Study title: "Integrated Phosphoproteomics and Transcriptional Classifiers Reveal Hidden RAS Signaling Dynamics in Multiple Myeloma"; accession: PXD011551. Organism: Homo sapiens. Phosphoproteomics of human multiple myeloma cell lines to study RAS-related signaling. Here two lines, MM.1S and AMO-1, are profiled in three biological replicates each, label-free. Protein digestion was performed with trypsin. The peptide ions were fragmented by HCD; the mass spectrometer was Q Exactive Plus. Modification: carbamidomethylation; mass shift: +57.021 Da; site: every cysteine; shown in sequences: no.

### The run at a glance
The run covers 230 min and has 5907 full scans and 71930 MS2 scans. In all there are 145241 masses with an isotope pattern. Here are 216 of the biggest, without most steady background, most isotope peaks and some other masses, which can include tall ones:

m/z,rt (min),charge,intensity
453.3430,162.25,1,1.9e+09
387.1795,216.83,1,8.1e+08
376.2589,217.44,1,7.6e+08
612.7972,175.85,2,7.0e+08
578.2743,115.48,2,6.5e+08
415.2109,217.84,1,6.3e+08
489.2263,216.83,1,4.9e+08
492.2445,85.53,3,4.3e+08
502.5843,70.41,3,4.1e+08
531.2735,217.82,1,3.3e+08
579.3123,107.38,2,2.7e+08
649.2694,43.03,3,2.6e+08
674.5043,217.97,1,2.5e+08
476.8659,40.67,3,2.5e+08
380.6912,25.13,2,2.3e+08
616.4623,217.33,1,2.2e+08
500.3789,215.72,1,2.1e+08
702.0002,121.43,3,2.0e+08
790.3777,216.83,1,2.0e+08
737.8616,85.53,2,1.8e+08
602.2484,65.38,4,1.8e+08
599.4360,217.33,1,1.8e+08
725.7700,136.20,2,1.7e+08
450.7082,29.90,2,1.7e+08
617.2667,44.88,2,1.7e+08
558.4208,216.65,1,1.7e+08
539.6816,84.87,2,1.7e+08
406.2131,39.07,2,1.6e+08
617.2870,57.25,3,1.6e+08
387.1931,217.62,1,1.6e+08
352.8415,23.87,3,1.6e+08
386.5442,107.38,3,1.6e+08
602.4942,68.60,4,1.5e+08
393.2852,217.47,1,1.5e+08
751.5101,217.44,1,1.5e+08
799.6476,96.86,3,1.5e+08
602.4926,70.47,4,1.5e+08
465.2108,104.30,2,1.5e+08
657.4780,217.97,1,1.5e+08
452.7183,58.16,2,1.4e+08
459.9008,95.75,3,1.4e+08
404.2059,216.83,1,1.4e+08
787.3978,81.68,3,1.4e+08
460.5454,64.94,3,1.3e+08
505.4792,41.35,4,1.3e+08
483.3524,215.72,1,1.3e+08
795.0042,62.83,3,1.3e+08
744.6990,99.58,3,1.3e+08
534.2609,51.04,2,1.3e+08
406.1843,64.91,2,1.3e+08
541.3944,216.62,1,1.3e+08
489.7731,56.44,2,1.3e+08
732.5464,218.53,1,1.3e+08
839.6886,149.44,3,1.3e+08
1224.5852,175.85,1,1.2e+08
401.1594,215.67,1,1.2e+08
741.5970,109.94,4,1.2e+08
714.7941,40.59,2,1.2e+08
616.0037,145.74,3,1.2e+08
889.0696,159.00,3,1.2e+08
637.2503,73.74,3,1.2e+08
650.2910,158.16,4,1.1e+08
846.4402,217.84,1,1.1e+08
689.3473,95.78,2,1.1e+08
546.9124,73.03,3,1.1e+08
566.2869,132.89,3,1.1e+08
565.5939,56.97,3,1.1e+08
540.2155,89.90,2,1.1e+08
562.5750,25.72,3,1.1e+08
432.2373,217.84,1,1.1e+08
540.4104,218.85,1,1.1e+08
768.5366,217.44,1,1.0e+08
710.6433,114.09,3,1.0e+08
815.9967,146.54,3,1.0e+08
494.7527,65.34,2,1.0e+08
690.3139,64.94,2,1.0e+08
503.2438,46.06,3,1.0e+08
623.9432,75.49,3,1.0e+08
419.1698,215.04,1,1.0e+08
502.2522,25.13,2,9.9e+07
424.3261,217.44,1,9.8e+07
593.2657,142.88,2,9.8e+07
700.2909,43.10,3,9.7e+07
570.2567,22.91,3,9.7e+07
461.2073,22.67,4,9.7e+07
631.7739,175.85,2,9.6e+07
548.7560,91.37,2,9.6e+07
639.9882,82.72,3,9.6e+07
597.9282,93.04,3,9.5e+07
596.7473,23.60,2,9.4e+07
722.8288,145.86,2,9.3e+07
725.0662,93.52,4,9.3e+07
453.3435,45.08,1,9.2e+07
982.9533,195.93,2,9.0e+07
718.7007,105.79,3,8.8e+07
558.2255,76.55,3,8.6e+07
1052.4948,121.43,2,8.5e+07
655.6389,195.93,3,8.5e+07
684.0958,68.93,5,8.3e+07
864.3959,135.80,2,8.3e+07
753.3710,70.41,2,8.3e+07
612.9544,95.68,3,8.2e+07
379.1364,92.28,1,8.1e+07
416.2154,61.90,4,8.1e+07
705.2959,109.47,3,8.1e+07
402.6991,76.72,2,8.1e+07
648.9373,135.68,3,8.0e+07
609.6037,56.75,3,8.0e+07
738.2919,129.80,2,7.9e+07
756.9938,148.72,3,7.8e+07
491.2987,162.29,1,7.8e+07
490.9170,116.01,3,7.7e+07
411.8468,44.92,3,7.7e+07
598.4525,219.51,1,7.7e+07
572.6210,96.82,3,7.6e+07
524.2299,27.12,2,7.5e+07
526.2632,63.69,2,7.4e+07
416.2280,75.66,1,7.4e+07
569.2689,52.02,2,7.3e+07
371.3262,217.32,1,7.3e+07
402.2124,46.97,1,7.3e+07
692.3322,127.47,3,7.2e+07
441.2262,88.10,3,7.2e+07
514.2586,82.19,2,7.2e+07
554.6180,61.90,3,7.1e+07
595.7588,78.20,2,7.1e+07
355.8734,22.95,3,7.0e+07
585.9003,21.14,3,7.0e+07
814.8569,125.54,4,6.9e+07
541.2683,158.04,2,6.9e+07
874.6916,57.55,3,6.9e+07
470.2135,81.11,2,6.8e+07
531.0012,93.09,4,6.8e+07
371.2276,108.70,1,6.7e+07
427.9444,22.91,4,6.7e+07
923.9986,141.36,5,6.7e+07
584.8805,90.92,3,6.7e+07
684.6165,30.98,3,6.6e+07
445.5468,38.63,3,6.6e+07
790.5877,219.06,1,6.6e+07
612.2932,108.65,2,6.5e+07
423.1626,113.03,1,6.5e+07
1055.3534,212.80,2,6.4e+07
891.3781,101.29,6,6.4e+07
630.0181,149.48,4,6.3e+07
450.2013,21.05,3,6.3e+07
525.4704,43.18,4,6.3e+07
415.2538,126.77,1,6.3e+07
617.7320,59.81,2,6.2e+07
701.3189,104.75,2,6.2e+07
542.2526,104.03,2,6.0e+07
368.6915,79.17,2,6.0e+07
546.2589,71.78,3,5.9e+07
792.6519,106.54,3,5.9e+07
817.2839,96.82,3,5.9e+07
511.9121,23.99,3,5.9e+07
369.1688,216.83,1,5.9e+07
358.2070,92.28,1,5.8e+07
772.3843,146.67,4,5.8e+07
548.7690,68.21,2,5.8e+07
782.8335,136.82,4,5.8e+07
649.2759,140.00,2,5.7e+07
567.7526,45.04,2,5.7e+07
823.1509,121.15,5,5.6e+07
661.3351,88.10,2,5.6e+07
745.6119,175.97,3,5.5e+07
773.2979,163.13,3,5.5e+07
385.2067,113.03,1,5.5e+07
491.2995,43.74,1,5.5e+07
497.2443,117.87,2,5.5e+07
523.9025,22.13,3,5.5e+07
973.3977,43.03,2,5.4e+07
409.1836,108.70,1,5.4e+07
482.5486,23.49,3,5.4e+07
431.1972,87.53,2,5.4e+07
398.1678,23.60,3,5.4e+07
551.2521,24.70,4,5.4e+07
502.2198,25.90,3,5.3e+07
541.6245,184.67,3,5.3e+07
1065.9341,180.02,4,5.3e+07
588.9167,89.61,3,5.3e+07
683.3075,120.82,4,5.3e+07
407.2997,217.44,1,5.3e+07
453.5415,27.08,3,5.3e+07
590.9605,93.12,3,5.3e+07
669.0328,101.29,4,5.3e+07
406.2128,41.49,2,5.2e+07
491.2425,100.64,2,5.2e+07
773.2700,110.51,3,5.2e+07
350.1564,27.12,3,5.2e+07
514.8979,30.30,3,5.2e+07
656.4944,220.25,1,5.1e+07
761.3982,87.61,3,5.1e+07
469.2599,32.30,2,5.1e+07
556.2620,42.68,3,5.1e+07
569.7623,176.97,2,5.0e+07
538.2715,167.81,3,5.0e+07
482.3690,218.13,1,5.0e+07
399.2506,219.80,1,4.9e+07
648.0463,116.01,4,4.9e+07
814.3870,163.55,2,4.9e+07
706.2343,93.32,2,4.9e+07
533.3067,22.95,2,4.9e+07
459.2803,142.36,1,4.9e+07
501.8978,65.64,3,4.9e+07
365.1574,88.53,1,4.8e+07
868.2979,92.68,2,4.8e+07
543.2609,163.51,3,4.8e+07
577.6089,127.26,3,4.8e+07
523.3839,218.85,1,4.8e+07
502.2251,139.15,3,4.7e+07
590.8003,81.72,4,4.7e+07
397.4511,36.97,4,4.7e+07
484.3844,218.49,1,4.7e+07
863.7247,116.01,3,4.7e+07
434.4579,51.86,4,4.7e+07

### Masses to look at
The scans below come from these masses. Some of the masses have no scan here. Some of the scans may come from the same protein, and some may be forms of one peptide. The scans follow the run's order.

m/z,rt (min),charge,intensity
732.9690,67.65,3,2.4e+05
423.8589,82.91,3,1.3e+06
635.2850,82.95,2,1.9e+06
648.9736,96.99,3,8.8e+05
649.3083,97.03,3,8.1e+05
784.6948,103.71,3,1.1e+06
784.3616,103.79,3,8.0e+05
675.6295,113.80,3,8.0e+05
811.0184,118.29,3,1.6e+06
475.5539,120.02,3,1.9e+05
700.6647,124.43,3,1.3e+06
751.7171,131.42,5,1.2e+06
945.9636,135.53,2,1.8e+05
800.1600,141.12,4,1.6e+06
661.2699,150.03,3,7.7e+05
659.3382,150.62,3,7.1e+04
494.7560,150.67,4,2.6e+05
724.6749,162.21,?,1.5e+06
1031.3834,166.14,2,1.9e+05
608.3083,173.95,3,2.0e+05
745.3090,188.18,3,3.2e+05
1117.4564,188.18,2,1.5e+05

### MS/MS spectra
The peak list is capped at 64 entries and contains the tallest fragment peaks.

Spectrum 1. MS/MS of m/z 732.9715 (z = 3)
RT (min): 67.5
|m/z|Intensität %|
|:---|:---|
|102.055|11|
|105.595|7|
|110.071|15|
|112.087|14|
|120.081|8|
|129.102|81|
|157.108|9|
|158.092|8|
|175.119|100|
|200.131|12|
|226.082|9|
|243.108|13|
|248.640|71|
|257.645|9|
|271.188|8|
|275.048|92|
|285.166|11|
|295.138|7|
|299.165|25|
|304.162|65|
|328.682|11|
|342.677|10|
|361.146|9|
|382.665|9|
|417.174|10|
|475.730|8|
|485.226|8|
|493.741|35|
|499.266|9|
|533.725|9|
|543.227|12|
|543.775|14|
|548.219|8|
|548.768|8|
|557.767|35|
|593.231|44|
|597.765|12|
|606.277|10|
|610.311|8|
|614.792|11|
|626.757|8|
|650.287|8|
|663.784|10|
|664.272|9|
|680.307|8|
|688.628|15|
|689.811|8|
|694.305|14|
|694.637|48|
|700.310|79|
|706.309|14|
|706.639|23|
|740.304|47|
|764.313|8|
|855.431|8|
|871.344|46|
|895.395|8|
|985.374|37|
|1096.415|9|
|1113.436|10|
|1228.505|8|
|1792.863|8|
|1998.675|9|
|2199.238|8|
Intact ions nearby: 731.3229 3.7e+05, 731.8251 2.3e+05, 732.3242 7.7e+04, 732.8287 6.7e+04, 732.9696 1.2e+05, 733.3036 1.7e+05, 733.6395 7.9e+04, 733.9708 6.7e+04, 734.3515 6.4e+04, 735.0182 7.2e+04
Putative peptide: RRNS(ph)TSSTNQNMFCEER
Match probability: 0.75
Alternative assignments: RRNST(ph)SSTNQNMFCEER (confidence 0.20)
These differ only in where the modification sits.
Source protein: GATOR1 complex protein DEPDC5 (DEPDC5, O75140)
Ion assignments, assuming the first: 175.12: y(1); 304.16: y(2); 593.23: y(4); 740.30: y(5); 871.34: y(6); 985.37: y(7); 1113.44: y(8); 157.11: b(2)++; 663.78: b(11)++; 158.09: y(1)-NH3; 1096.42: y(8)-NH3; 548.22: y(8)-H2O++; 248.64: b(4)-H3PO4++; 299.17: b(5)-H3PO4++; 764.31: b(6)-H2O; 342.68: b(6)-H3PO4++; 382.67: b(6)-H2O++; 493.74: b(9)-H3PO4++; 533.73: b(9)-H2O++; 557.77: b(10)-H3PO4++; 597.77: b(10)-H2O++; 614.79: b(11)-H3PO4++; 680.31: b(12)-H3PO4++; 700.31: prec-H3PO4+++; 243.11: NQ internal; 102.06: immonium E; 112.09: immonium R-NH3; 120.08: immonium F

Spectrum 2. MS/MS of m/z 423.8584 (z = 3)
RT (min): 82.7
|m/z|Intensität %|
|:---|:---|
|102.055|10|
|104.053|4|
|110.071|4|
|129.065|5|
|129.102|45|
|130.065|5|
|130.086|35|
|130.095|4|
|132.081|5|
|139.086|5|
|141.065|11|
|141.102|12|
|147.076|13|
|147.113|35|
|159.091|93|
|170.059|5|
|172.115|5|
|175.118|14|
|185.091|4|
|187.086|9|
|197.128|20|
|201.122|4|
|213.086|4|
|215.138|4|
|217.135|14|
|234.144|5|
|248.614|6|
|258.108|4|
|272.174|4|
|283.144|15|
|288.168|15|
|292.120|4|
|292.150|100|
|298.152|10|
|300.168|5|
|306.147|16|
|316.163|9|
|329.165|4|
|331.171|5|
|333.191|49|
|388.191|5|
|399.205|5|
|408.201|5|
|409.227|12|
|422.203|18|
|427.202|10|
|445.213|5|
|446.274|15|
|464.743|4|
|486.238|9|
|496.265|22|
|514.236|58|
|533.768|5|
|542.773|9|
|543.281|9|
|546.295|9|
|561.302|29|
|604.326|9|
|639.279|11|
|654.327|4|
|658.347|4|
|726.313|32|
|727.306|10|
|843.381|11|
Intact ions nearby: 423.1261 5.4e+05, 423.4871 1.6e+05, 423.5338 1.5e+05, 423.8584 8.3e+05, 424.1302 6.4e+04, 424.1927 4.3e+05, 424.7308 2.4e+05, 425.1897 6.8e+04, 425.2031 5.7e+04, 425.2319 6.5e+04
Putative peptide: SSRGGS(ph)PDLWK
Match probability: 0.99
Source protein: Chromosome alignment-maintaining phosphoprotein 1 (CHAMP1, Q96JM3)
Ion assignments: 147.11: y(1); 333.19: y(2); 446.27: y(3); 561.30: y(4); 658.35: y(5); 331.17: b(3); 388.19: b(4); 445.21: b(5); 129.10: y(1)-H2O; 130.09: y(1)-NH3; 316.16: y(2)-NH3; 542.77: y(10)-H3PO4++; 427.20: b(5)-H2O; 514.24: b(6)-H3PO4; 306.15: b(7)-H3PO4++; 726.31: b(8)-H3PO4; 147.08: a(2); 185.09: PD-CO internal; 213.09: PD internal; 272.17: LW-CO internal; 300.17: LW internal; 159.09: immonium W

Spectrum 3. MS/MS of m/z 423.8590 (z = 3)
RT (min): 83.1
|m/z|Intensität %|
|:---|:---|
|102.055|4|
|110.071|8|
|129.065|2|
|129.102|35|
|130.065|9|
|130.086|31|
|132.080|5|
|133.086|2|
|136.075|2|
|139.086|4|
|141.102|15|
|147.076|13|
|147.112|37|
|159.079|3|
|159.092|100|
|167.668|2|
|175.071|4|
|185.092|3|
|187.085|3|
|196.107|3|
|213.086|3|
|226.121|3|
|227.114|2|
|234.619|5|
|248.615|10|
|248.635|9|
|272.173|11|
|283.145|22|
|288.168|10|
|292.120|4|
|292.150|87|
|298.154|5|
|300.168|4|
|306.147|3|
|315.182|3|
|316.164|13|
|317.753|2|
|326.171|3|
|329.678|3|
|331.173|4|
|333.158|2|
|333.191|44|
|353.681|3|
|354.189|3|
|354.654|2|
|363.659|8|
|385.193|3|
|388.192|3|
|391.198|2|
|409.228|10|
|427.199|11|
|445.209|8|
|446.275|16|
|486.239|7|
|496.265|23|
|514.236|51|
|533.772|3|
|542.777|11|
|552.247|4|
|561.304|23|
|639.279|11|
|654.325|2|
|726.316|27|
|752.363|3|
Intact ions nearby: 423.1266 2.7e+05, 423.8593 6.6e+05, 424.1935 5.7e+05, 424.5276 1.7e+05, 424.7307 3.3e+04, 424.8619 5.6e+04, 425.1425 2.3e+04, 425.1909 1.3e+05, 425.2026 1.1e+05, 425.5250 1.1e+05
The same precursor as scan 2 and at about the same time. Shared peaks include scan 2's b(3), b(4), b(5), y(1), y(2), y(3) and y(4).
Putative peptide: SSRGGS(ph)PDLWK
Match probability: 0.99
Source protein: Chromosome alignment-maintaining phosphoprotein 1 (CHAMP1, Q96JM3)
Ion assignments: 147.11: y(1); 333.19: y(2); 446.28: y(3); 561.30: y(4); 329.68: y(5)++; 175.07: b(2); 331.17: b(3); 388.19: b(4); 445.21: b(5); 129.10: y(1)-H2O; 130.09: y(1)-NH3; 315.18: y(2)-H2O; 316.16: y(2)-NH3; 542.78: y(10)-H3PO4++; 427.20: b(5)-H2O; 514.24: b(6)-H3PO4; 306.15: b(7)-H3PO4++; 726.32: b(8)-H3PO4; 363.66: b(8)-H3PO4++; 147.08: a(2); 391.20: prec-H3PO4+++; 185.09: PD-CO internal; 213.09: PD internal; 272.17: LW-CO internal; 300.17: LW internal; 326.17: PDL internal; 159.09: immonium W

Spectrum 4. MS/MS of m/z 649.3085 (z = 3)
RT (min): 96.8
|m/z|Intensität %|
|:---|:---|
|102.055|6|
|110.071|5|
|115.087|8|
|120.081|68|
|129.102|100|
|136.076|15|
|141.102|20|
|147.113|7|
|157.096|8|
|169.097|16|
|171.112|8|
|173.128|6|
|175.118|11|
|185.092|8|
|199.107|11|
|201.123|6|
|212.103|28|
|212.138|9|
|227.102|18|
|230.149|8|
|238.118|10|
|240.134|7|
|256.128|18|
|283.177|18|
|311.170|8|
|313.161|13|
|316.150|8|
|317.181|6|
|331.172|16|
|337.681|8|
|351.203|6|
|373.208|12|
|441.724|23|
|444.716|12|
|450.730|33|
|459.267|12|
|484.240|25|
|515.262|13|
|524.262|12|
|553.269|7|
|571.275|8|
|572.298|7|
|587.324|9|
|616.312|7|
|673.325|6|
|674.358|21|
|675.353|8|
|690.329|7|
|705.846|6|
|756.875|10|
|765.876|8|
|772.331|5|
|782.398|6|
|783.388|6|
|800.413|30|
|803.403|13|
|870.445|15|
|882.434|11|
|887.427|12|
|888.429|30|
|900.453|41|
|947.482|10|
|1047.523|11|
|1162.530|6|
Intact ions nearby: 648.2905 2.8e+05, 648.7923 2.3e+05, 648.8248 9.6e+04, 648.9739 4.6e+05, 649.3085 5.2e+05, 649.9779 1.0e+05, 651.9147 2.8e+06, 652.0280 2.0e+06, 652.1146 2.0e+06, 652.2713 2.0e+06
Putative peptide: KTSPASLDFPESQKS(ph)SR with an M+1 precursor
Match probability: 0.50
Alternative assignments: KTSPASLDFPESQKSS(ph)R with an M+1 precursor (confidence 0.50)
These differ only in where the modification sits.
Source protein: Chromosome alignment-maintaining phosphoprotein 1 (CHAMP1, Q96JM3)
Ion assignments, assuming the first: 175.12: y(1); 772.33: y(6); 230.15: b(2); 317.18: b(3); 572.30: b(6); 800.41: b(8); 947.48: b(9); 331.17: y(3)-H3PO4; 459.27: y(4)-H3PO4; 587.32: y(5)-H3PO4; 674.36: y(6)-H3PO4; 337.68: y(6)-H3PO4++; 803.40: y(7)-H3PO4; 900.45: y(8)-H3PO4; 450.73: y(8)-H3PO4++; 1047.52: y(9)-H3PO4; 524.26: y(9)-H3PO4++; 765.88: y(14)-H3PO4++; 212.14: b(2)-H2O; 199.11: b(4)-NH3++; 782.40: b(8)-H2O; 783.39: b(8)-NH3; 616.31: prec-H3PO4+++; 141.10: PA-CO internal; 157.10: SP-CO internal; 169.10: PA internal; 173.13: SL-CO internal; 185.09: SP internal; 201.12: SL internal; 227.10: PE internal; 238.12: SPA-H2O internal; 256.13: SPA internal; 316.15: SLD internal; 484.24: PASLD internal; 102.06: immonium E; 120.08: immonium F

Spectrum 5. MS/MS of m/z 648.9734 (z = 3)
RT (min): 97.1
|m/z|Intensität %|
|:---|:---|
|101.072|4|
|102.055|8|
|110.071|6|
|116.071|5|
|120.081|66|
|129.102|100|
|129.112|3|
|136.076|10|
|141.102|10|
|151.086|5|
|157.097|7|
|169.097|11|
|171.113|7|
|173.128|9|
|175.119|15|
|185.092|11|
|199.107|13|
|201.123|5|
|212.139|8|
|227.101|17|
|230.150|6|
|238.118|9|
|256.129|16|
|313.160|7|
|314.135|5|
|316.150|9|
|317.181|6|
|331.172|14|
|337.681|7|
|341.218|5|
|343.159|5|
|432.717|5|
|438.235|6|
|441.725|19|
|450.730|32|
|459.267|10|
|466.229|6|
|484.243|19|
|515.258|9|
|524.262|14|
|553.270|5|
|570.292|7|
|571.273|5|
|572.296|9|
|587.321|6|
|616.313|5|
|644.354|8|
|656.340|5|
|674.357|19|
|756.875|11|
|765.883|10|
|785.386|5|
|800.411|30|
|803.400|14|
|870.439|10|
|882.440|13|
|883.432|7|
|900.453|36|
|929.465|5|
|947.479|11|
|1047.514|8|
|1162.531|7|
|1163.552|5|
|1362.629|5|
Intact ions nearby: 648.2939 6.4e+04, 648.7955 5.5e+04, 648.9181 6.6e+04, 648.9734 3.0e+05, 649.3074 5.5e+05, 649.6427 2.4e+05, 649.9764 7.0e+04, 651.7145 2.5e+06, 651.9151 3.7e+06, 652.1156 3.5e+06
Putative peptide: KTSPASLDFPESQKSS(ph)R
Match probability: 0.60
Alternative assignments: KTSPASLDFPESQKS(ph)SR (confidence 0.40)
These differ only in where the modification sits.
Source protein: Chromosome alignment-maintaining phosphoprotein 1 (CHAMP1, Q96JM3)
Ion assignments, assuming the first: 175.12: y(1); 343.16: y(5)++; 230.15: b(2); 317.18: b(3); 572.30: b(6); 800.41: b(8); 947.48: b(9); 331.17: y(3)-H3PO4; 459.27: y(4)-H3PO4; 587.32: y(5)-H3PO4; 674.36: y(6)-H3PO4; 337.68: y(6)-H3PO4++; 803.40: y(7)-H3PO4; 900.45: y(8)-H3PO4; 450.73: y(8)-H3PO4++; 1047.51: y(9)-H3PO4; 524.26: y(9)-H3PO4++; 1162.53: y(10)-H3PO4; 765.88: y(14)-H3PO4++; 212.14: b(2)-H2O; 199.11: b(4)-NH3++; 929.47: b(9)-H2O; 616.31: prec-H3PO4+++; 141.10: PA-CO internal; 157.10: SP-CO internal; 169.10: PA internal; 173.13: SL-CO internal; 185.09: SP internal; 201.12: SL internal; 227.10: PE internal; 238.12: SPA-H2O internal; 256.13: SPA internal; 314.14: PES internal; 316.15: SLD internal; 484.24: PASLD internal; 101.07: immonium Q; 102.06: immonium E; 120.08: immonium F; 129.11: immonium R

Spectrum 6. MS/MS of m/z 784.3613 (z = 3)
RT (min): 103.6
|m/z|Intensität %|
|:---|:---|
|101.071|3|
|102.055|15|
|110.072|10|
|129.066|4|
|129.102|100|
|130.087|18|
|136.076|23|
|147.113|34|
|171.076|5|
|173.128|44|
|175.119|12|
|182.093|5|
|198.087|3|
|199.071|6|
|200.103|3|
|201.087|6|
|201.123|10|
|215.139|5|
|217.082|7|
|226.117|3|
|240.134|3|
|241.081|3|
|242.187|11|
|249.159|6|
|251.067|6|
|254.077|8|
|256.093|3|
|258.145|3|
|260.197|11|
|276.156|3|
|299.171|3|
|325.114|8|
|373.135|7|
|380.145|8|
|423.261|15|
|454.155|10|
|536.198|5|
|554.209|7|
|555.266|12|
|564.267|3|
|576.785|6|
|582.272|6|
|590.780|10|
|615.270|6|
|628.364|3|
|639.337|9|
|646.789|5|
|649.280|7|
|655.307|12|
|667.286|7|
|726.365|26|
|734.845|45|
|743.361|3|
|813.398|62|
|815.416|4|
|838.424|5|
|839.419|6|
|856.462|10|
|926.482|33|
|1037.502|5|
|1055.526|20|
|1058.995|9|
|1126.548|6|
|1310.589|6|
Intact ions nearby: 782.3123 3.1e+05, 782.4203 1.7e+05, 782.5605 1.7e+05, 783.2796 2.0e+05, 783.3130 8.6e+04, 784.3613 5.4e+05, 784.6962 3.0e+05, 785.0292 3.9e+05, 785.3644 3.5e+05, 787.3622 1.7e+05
Putative peptide: LKKDNQESS(ph)DAELSSSEYIK
Match probability: 0.55
Alternative assignments: LKKDNQES(ph)SDAELSSSEYIK (confidence 0.45)
These differ only in where the modification sits.
Source protein: Chromosome alignment-maintaining phosphoprotein 1 (CHAMP1, Q96JM3)
Ion assignments, assuming the first: 147.11: y(1); 260.20: y(2); 423.26: y(3); 639.34: y(5); 726.37: y(6); 813.40: y(7); 926.48: y(8); 1055.53: y(9); 242.19: b(2); 129.10: y(1)-H2O; 130.09: y(1)-NH3; 839.42: b(7)-NH3; 564.27: b(10)-H3PO4++; 173.13: LS-CO internal; 199.07: ES-H2O internal; 201.09: AE internal; 201.12: LS internal; 217.08: ES internal; 380.15: SEY internal; 101.07: immonium Q; 102.06: immonium E; 136.08: immonium Y

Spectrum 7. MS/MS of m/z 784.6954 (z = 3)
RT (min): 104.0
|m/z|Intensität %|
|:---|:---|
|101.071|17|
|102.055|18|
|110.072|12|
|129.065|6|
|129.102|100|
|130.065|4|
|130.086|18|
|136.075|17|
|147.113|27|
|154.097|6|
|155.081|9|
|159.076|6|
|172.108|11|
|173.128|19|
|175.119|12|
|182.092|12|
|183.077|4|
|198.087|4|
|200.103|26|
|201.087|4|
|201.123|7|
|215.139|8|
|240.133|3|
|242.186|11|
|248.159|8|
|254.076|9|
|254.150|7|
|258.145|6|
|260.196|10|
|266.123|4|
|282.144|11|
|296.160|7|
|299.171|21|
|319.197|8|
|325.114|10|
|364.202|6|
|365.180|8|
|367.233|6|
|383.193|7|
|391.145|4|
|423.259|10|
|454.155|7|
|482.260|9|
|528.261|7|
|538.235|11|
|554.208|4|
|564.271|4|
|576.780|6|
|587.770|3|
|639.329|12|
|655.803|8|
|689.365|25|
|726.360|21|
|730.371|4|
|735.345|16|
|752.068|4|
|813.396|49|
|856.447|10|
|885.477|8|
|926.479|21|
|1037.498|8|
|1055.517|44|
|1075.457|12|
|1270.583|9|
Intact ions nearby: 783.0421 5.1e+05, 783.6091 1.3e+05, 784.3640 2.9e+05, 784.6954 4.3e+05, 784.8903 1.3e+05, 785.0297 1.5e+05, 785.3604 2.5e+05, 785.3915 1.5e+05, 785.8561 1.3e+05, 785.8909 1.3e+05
Putative peptide: LKKDNQESS(ph)DAELSSSEYIK with an M+1 precursor
Match probability: 0.70
Alternative assignments: LKKDNQES(ph)SDAELSSSEYIK with an M+1 precursor (confidence 0.25)
These differ only in where the modification sits.
Source protein: Chromosome alignment-maintaining phosphoprotein 1 (CHAMP1, Q96JM3)
Ion assignments, assuming the first: 147.11: y(1); 260.20: y(2); 423.26: y(3); 639.33: y(5); 726.36: y(6); 813.40: y(7); 926.48: y(8); 1055.52: y(9); 528.26: y(9)++; 242.19: b(2); 364.20: b(6)++; 856.45: b(7); 129.10: y(1)-H2O; 130.09: y(1)-NH3; 1037.50: y(9)-H2O; 655.80: y(12)-H3PO4++; 564.27: b(10)-H3PO4++; 391.15: SSSE internal; 101.07: immonium Q; 102.06: immonium E; 136.08: immonium Y

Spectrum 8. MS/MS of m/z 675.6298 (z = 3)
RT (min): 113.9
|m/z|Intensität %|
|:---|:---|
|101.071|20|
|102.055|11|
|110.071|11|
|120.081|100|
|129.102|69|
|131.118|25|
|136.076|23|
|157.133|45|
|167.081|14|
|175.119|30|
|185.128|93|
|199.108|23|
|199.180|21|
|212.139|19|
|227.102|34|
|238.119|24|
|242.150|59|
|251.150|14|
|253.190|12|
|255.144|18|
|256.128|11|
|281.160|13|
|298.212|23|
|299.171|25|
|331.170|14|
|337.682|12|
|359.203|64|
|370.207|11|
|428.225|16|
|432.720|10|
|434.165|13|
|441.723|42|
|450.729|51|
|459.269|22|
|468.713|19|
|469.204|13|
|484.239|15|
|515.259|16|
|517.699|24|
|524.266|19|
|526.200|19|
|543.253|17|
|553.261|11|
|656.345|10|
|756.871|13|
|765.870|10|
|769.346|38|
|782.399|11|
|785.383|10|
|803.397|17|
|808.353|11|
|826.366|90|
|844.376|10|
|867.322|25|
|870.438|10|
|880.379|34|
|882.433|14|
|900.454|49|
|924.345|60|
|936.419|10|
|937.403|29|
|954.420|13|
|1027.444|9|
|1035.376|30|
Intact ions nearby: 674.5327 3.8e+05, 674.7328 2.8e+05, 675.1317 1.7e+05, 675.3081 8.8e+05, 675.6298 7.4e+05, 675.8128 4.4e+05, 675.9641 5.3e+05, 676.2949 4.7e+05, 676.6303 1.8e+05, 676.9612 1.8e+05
Putative peptide: KTS(ph)PASLDFPESQKSS(ph)R
Match probability: 0.40
Alternative assignments: KTS(ph)PASLDFPESQKS(ph)SR (confidence 0.35); KT(ph)SPASLDFPESQKSS(ph)R (confidence 0.10); KT(ph)SPASLDFPESQKS(ph)SR (confidence 0.10)
These differ only in where the modification sits.
Source protein: Chromosome alignment-maintaining phosphoprotein 1 (CHAMP1, Q96JM3)
Ion assignments, assuming the first: 175.12: y(1); 880.38: b(8); 1027.44: b(9); 331.17: y(3)-H3PO4; 459.27: y(4)-H3PO4; 337.68: y(6)-H3PO4++; 803.40: y(7)-H3PO4; 900.45: y(8)-H3PO4; 450.73: y(8)-H3PO4++; 524.27: y(9)-H3PO4++; 765.87: y(14)-H3PO4++; 212.14: b(2)-H2O; 299.17: b(3)-H3PO4; 782.40: b(8)-H3PO4; 238.12: PAS-H2O internal; 256.13: PAS internal; 484.24: PASLD internal; 101.07: immonium Q; 102.06: immonium E; 120.08: immonium F

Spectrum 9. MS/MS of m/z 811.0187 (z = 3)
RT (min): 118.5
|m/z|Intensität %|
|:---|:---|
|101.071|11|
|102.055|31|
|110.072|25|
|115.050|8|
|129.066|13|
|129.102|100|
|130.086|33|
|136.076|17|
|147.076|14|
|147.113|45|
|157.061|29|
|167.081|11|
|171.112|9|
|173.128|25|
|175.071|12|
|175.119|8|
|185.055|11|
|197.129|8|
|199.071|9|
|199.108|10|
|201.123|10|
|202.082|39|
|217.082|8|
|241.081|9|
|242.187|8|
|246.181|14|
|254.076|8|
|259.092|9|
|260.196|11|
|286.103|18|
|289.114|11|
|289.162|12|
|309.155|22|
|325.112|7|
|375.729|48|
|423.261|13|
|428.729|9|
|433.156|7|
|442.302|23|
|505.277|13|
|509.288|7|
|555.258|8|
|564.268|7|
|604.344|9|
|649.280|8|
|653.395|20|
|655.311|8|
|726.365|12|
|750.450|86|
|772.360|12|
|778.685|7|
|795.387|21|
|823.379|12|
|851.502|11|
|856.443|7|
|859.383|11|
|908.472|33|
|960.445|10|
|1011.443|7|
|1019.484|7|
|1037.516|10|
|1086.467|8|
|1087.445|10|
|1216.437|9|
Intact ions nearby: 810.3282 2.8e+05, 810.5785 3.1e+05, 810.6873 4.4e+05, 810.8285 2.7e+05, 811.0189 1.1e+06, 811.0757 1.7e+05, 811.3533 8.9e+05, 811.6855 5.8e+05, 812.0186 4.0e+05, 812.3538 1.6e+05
Putative peptide: LKKDNQESS(ph)DAELS(ph)SSEYIK
Match probability: 0.50
Alternative assignments: LKKDNQES(ph)SDAELS(ph)SSEYIK (confidence 0.45)
These differ only in where the modification sits.
Source protein: Chromosome alignment-maintaining phosphoprotein 1 (CHAMP1, Q96JM3)
Ion assignments, assuming the first: 147.11: y(1); 260.20: y(2); 423.26: y(3); 726.37: y(6); 242.19: b(2); 856.44: b(7); 428.73: b(7)++; 129.10: y(1)-H2O; 130.09: y(1)-NH3; 795.39: y(7)-H3PO4; 908.47: y(8)-H3PO4; 1037.52: y(9)-H3PO4; 564.27: b(10)-H3PO4++; 101.07: immonium Q; 102.06: immonium E; 136.08: immonium Y

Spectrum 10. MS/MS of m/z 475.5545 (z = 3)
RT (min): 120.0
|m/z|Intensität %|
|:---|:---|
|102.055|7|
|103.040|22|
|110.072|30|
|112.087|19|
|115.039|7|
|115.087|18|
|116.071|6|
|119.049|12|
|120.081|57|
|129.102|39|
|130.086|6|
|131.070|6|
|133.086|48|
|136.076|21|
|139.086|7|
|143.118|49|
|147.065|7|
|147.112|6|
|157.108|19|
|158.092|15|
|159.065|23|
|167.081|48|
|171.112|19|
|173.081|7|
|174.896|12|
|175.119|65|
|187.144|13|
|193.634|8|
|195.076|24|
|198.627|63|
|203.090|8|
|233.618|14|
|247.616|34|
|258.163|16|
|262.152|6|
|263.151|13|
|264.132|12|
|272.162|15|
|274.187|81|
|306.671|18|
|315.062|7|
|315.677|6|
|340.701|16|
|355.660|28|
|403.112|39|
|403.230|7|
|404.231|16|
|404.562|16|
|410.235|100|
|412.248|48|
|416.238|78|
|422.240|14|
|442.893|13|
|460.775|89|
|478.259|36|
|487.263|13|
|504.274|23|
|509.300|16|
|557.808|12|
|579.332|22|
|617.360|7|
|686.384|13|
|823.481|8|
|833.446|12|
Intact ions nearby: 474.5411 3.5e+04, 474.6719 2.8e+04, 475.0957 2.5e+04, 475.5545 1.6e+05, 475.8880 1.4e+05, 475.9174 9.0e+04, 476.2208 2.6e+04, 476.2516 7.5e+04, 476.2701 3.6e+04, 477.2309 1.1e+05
Putative peptide: RRT(ph)FS(ph)LTEVR
Match probability: 0.98
Source protein: Chromosome-associated kinesin KIF4A (KIF4A, O95239)
Ion assignments: 175.12: y(1); 274.19: y(2); 403.23: y(3); 504.27: y(4); 617.36: y(5); 157.11: b(2)++; 247.62: b(3)++; 158.09: y(1)-NH3; 686.38: y(6)-H3PO4; 833.45: y(7)-H3PO4; 198.63: b(3)-H3PO4++; 272.16: b(4)-H3PO4++; 355.66: b(5)-H3PO4++; 442.89: prec-H3PO4+++; 102.06: immonium E; 112.09: immonium R-NH3; 120.08: immonium F

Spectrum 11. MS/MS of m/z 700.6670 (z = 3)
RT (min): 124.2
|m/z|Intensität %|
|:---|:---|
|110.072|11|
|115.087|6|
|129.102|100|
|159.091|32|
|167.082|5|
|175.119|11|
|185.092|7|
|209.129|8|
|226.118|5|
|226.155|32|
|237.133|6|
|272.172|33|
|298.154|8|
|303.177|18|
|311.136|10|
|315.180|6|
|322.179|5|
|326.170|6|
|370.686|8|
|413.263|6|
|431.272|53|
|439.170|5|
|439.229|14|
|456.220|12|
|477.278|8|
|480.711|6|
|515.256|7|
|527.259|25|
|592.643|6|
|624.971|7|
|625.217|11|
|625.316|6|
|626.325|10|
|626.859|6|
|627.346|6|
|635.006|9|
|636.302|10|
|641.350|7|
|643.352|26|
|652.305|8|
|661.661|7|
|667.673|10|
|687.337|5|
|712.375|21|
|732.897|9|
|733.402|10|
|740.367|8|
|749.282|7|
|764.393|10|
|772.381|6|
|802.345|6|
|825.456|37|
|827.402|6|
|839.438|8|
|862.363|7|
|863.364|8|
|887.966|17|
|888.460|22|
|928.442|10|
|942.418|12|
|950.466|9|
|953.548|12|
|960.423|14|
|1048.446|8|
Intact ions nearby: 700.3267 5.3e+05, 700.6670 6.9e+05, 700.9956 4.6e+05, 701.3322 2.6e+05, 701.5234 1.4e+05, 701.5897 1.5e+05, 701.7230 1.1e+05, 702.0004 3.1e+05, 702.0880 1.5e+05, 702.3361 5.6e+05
Putative peptide: KPSGS(ph)PDLWKLS(ph)PDQRK with an M+1 precursor
Match probability: 0.70
Alternative assignments: KPS(ph)GSPDLWKLS(ph)PDQRK with an M+1 precursor (confidence 0.25)
These differ only in where the modification sits.
Source protein: Chromosome alignment-maintaining phosphoprotein 1 (CHAMP1, Q96JM3)
Ion assignments, assuming the first: 431.27: y(3); 643.35: y(5); 322.18: y(5)++; 226.16: b(2); 749.28: b(7); 862.36: b(8); 1048.45: b(9); 129.10: y(1)-H2O; 413.26: y(3)-H2O; 626.33: y(5)-NH3; 712.38: y(6)-H3PO4; 825.46: y(7)-H3PO4; 953.55: y(8)-H3PO4; 477.28: y(8)-H3PO4++; 626.86: y(10)-H3PO4++; 732.90: y(12)-H3PO4++; 209.13: b(2)-NH3; 439.23: b(5)-H3PO4; 764.39: b(8)-H3PO4; 950.47: b(9)-H3PO4; 636.30: b(11)-H2O++; 667.67: prec-H3PO4+++; 167.08: PS-H2O internal; 185.09: PS internal; 315.18: WK internal; 326.17: PDL internal; 159.09: immonium W; 733.40: y(12)-H3PO4++ M+1; 863.36: b(8) M+1

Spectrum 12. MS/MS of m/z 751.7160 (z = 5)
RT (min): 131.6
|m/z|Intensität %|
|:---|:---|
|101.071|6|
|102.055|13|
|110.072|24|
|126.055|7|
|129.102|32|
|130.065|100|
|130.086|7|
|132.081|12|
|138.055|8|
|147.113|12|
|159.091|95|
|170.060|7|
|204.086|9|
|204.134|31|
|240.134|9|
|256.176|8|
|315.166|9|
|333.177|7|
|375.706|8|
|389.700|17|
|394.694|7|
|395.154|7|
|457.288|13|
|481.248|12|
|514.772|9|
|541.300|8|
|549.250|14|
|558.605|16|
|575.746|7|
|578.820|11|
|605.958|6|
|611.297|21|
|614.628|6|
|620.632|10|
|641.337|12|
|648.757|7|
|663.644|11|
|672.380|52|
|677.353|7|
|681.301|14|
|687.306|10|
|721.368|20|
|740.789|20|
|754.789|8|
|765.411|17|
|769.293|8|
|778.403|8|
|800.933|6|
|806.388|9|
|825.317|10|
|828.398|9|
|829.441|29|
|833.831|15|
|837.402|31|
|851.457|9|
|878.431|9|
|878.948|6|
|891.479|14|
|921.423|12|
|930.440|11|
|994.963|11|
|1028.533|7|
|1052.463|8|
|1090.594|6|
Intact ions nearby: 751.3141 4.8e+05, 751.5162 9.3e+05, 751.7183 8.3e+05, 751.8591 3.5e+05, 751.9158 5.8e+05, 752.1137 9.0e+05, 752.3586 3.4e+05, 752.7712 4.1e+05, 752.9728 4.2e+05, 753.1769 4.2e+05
Putative peptide: no peptide assigned

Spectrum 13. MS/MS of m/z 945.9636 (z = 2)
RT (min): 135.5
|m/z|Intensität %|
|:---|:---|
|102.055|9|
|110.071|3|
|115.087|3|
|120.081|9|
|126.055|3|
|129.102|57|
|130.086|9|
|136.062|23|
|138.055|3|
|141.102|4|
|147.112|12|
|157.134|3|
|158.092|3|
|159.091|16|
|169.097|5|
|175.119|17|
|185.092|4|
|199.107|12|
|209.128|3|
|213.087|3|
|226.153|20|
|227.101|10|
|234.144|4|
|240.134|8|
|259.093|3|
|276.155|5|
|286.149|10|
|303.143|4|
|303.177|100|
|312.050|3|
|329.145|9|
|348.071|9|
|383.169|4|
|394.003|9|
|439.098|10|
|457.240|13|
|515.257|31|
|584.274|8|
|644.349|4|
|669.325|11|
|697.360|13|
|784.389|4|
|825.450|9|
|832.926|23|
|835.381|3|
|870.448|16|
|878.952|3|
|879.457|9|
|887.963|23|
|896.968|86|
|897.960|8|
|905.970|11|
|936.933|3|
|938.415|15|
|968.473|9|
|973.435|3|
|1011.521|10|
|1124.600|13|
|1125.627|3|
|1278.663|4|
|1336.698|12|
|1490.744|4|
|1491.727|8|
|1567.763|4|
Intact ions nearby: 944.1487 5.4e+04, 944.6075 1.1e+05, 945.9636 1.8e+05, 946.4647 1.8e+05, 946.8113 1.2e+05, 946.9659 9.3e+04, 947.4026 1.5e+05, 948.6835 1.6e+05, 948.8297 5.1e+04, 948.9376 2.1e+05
Putative peptide: KPSGSPDLWKLS(ph)PDQR
Match probability: 0.99
Source protein: Chromosome alignment-maintaining phosphoprotein 1 (CHAMP1, Q96JM3)
Ion assignments: 175.12: y(1); 303.18: y(2); 515.26: y(4); 226.15: b(2); 457.24: b(5); 669.33: b(7); 968.47: b(9); 158.09: y(1)-NH3; 286.15: y(2)-NH3; 584.27: y(5)-H3PO4; 697.36: y(6)-H3PO4; 825.45: y(7)-H3PO4; 1011.52: y(8)-H3PO4; 1336.70: y(11)-H3PO4; 1567.76: y(14)-H3PO4; 784.39: y(14)-H3PO4++; 832.93: y(15)-H3PO4++; 209.13: b(2)-NH3; 1490.74: b(14)-H3PO4; 896.97: prec-H3PO4++; 185.09: PS internal; 213.09: PD internal; 329.15: PSGS internal; 159.09: immonium W

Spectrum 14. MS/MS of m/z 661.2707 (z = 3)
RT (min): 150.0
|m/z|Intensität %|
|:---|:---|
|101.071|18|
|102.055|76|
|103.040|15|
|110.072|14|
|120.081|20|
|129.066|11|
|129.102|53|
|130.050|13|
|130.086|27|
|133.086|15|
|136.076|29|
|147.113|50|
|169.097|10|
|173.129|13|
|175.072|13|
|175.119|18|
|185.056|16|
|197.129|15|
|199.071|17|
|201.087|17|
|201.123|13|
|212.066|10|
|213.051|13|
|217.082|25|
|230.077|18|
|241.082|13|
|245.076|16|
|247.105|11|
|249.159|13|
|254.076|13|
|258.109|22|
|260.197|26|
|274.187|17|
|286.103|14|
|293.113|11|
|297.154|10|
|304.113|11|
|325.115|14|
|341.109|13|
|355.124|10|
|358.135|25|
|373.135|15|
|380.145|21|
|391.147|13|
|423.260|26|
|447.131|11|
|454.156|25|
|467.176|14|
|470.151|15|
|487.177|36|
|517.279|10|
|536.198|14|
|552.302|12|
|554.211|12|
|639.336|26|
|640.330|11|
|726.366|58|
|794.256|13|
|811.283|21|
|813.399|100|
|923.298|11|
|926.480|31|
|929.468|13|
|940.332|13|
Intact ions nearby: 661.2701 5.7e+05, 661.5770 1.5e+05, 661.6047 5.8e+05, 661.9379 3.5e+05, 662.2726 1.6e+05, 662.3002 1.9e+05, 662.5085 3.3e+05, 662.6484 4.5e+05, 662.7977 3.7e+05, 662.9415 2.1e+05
Putative peptide: DNQESS(ph)DAELSSSEYIK
Match probability: 0.75
Alternative assignments: DNQES(ph)SDAELSSSEYIK (confidence 0.25)
These differ only in where the modification sits.
Source protein: Chromosome alignment-maintaining phosphoprotein 1 (CHAMP1, Q96JM3)
Ion assignments, assuming the first: 147.11: y(1); 260.20: y(2); 423.26: y(3); 552.30: y(4); 639.34: y(5); 726.37: y(6); 813.40: y(7); 926.48: y(8); 230.08: b(2); 358.14: b(3); 487.18: b(4); 129.10: y(1)-H2O; 130.09: y(1)-NH3; 212.07: b(2)-H2O; 213.05: b(2)-NH3; 341.11: b(3)-NH3; 470.15: b(4)-NH3; 286.10: SSE-H2O internal; 304.11: SSE internal; 380.15: SEY internal; 391.15: SSSE internal; 467.18: SSEY internal; 101.07: immonium Q; 102.06: immonium E; 136.08: immonium Y

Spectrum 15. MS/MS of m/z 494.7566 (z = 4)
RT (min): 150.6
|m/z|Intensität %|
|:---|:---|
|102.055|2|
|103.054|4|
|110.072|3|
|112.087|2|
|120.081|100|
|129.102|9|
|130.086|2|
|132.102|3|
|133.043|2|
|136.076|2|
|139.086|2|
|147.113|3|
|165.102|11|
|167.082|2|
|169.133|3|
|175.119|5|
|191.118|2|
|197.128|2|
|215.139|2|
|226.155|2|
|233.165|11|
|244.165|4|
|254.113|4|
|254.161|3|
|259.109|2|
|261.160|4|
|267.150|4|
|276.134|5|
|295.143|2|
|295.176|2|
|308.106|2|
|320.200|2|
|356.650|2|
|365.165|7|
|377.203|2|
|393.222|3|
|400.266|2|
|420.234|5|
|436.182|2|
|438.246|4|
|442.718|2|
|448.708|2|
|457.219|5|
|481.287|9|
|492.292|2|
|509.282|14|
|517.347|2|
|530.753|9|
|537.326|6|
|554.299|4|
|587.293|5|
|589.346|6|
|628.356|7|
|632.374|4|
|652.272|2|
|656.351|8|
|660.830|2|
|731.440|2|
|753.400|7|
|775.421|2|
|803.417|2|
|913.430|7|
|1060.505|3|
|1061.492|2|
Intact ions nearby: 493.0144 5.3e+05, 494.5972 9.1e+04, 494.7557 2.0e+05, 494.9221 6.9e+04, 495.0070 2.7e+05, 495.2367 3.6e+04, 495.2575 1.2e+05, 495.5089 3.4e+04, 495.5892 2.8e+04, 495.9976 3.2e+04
Putative peptide: RPPSAFFLFCSEHRPK
Match probability: 0.99
Source protein: High mobility group protein B2 (HMGB2, P26583)
Ion assignments: 147.11: y(1); 244.17: y(2); 400.27: y(3); 537.33: y(4); 753.40: y(6); 377.20: y(6)++; 913.43: y(7); 457.22: y(7)++; 1060.51: y(8); 530.75: y(8)++; 587.29: y(9)++; 660.83: y(10)++; 254.16: b(2); 438.25: b(4); 509.28: b(5); 656.35: b(6); 803.42: b(7); 129.10: y(1)-H2O; 130.09: y(1)-NH3; 226.16: y(2)-H2O; 448.71: y(7)-NH3++; 420.23: b(4)-H2O; 481.29: a(5); 628.36: a(6); 775.42: a(7); 233.17: FL-CO internal; 261.16: FL internal; 267.15: FF-CO internal; 295.14: FF internal; 308.11: FC internal; 102.06: immonium E; 110.07: immonium H; 112.09: immonium R-NH3; 120.08: immonium F; 133.04: immonium C(cam)

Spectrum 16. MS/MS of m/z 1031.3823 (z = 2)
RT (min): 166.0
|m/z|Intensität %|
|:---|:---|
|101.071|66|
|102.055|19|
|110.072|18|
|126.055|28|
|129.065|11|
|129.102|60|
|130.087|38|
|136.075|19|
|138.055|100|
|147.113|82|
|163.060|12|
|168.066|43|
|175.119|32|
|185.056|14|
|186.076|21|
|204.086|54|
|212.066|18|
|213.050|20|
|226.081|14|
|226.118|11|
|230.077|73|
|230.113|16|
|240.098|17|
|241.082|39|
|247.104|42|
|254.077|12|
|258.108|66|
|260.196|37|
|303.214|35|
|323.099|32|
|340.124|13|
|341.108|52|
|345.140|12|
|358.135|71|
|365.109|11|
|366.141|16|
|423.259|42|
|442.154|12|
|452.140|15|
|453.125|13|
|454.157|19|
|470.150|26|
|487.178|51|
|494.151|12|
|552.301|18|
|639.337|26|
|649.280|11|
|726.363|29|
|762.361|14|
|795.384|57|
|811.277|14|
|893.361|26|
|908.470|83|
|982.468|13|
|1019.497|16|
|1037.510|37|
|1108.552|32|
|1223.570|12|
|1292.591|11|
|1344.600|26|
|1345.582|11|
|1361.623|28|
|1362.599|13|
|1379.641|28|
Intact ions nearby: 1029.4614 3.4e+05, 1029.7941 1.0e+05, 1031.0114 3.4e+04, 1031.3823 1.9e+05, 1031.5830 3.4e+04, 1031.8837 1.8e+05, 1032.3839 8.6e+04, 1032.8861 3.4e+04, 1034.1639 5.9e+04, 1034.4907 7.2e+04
Putative peptide: DNQESS(ph)DAELS(ph)SSEYIK
Match probability: 0.50
Alternative assignments: DNQES(ph)SDAELS(ph)SSEYIK (confidence 0.40)
These differ only in where the modification sits.
Source protein: Chromosome alignment-maintaining phosphoprotein 1 (CHAMP1, Q96JM3)
Ion assignments, assuming the first: 147.11: y(1); 260.20: y(2); 423.26: y(3); 552.30: y(4); 639.34: y(5); 726.36: y(6); 893.36: y(7); 230.08: b(2); 358.14: b(3); 487.18: b(4); 129.10: y(1)-H2O; 130.09: y(1)-NH3; 795.38: y(7)-H3PO4; 908.47: y(8)-H3PO4; 1037.51: y(9)-H3PO4; 1108.55: y(10)-H3PO4; 1223.57: y(11)-H3PO4; 212.07: b(2)-H2O; 213.05: b(2)-NH3; 340.12: b(3)-H2O; 341.11: b(3)-NH3; 470.15: b(4)-NH3; 230.11: QE-CO internal; 240.10: QE-H2O internal; 258.11: QE internal; 345.14: QES internal; 101.07: immonium Q; 102.06: immonium E; 136.08: immonium Y

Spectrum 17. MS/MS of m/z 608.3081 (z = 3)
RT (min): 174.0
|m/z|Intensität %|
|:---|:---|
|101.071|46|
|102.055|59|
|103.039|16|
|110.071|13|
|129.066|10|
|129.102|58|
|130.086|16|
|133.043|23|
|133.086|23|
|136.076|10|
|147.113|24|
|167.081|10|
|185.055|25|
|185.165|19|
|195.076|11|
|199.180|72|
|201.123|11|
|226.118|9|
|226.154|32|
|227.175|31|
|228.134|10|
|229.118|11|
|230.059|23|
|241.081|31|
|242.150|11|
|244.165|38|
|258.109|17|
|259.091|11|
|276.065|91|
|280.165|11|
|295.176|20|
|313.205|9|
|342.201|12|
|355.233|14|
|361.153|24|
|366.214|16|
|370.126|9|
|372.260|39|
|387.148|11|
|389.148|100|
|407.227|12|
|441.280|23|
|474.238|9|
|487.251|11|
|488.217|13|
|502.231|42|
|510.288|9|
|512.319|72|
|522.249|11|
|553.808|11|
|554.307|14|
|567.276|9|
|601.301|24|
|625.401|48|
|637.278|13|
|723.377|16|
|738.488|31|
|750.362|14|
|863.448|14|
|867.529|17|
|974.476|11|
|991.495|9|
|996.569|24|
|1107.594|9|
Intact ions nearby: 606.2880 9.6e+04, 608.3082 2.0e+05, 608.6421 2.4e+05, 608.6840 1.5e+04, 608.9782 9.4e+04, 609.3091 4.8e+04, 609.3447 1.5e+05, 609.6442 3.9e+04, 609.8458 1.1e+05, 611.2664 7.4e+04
Putative peptide: CDILVQEELLAS(ph)PKK
Match probability: 0.98
Source protein: Chromosome alignment-maintaining phosphoprotein 1 (CHAMP1, Q96JM3)
Ion assignments: 147.11: y(1); 372.26: y(3); 723.38: y(6); 276.07: b(2); 389.15: b(3); 502.23: b(4); 601.30: b(5); 129.10: y(1)-H2O; 130.09: y(1)-NH3; 355.23: y(3)-NH3; 441.28: y(4)-H3PO4; 512.32: y(5)-H3PO4; 625.40: y(6)-H3PO4; 313.21: y(6)-H3PO4++; 738.49: y(7)-H3PO4; 867.53: y(8)-H3PO4; 996.57: y(9)-H3PO4; 133.04: a(1); 361.15: a(3); 474.24: a(4); 199.18: IL-CO internal; 201.12: DI-CO internal; 226.15: PK internal; 227.18: IL internal; 228.13: VQ internal; 229.12: DI internal; 241.08: EE-H2O internal; 258.11: QE internal; 259.09: EE internal; 342.20: DIL internal; 387.15: QEE internal; 101.07: immonium Q; 102.06: immonium E

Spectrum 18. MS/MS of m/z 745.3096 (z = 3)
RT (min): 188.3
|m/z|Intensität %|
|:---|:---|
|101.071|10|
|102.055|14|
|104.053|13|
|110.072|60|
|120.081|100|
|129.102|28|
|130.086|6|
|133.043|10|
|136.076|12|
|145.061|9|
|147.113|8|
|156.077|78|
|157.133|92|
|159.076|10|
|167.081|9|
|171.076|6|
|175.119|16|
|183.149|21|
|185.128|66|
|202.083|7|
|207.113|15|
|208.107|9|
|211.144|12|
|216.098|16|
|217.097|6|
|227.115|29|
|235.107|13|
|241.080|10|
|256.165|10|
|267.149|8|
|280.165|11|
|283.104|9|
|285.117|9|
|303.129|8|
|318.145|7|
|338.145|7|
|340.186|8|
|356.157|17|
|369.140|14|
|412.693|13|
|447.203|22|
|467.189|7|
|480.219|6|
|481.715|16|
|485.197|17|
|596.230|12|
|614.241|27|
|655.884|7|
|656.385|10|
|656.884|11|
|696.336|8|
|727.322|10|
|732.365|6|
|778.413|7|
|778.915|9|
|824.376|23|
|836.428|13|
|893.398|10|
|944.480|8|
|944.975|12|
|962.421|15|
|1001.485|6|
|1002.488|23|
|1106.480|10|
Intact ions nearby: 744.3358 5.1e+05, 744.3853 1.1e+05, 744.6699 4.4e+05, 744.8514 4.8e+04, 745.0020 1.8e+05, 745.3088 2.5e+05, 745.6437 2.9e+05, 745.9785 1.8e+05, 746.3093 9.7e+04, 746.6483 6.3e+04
Putative peptide: ALASNTSFFSGCS(ph)PIEEEAH
Match probability: 0.90
Source protein: Chromosome-associated kinesin KIF4A (KIF4A, O95239) (or a close relative)
Ion assignments: 156.08: y(1); 227.12: y(2); 356.16: y(3); 485.20: y(4); 614.24: y(5); 727.32: y(6); 824.38: y(7); 412.69: y(7)++; 185.13: b(2); 256.17: b(3); 338.15: y(3)-H2O; 467.19: y(4)-H2O; 596.23: y(5)-H2O; 893.40: y(8)-H3PO4; 447.20: y(8)-H3PO4++; 157.13: a(2); 145.06: SG internal; 159.08: AS internal; 183.15: PI-CO internal; 202.08: SN internal; 207.11: SF-CO internal; 211.14: PI internal; 216.10: NT internal; 217.10: SF-H2O internal; 235.11: SF internal; 285.12: SNT-H2O internal; 303.13: SNT internal; 340.19: PIE internal; 102.06: immonium E; 110.07: immonium H; 120.08: immonium F; 133.04: immonium C(cam)

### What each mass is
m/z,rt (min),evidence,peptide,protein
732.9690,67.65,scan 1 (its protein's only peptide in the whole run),RRNS(ph)TSSTNQNMFCEER (site uncertain),DEPDC5 (rests on one peptide)
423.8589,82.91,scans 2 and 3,SSRGGS(ph)PDLWK,CHAMP1
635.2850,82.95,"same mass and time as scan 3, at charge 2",SSRGGS(ph)PDLWK,CHAMP1
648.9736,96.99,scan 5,KTSPASLDFPESQKSS(ph)R (site uncertain),CHAMP1
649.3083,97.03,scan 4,KTSPASLDFPESQKS(ph)SR with an M+1 precursor (site uncertain),CHAMP1
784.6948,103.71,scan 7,LKKDNQESS(ph)DAELSSSEYIK with an M+1 precursor (site uncertain),CHAMP1
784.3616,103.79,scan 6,LKKDNQESS(ph)DAELSSSEYIK (site uncertain),CHAMP1
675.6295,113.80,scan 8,KTS(ph)PASLDFPESQKSS(ph)R (site uncertain),CHAMP1
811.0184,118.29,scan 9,LKKDNQESS(ph)DAELS(ph)SSEYIK (site uncertain),CHAMP1
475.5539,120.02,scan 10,RRT(ph)FS(ph)LTEVR,KIF4A
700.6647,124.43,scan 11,KPSGS(ph)PDLWKLS(ph)PDQRK with an M+1 precursor (site uncertain),CHAMP1
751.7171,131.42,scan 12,unassigned,-
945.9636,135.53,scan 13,KPSGSPDLWKLS(ph)PDQR,CHAMP1
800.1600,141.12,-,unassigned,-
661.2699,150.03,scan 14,DNQESS(ph)DAELSSSEYIK (site uncertain),CHAMP1
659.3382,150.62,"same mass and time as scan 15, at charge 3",RPPSAFFLFCSEHRPK,HMGB2
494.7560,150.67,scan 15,RPPSAFFLFCSEHRPK,HMGB2
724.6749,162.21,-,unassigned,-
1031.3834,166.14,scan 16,DNQESS(ph)DAELS(ph)SSEYIK (site uncertain),CHAMP1
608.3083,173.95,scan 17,CDILVQEELLAS(ph)PKK,CHAMP1
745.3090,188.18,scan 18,ALASNTSFFSGCS(ph)PIEEEAH,KIF4A (or a close relative)
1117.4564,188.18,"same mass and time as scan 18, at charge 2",ALASNTSFFSGCS(ph)PIEEEAH,KIF4A (or a close relative)

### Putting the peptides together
- Scans 2, 3, 4, 5, 6, 7, 8, 9, 11, 13, 14, 16 and 17: 7 peptides of Chromosome alignment-maintaining phosphoprotein 1 (CHAMP1, Q96JM3). These scans cover residues 441-481, 592-606 and 619-638 of its 812 residues.
- Scans 10 and 18: 2 peptides of Chromosome-associated kinesin KIF4A (KIF4A, O95239). These scans cover residues 797-806 and 1213-1232 of its 1232 residues. 1 of the peptides could also come from a close relative.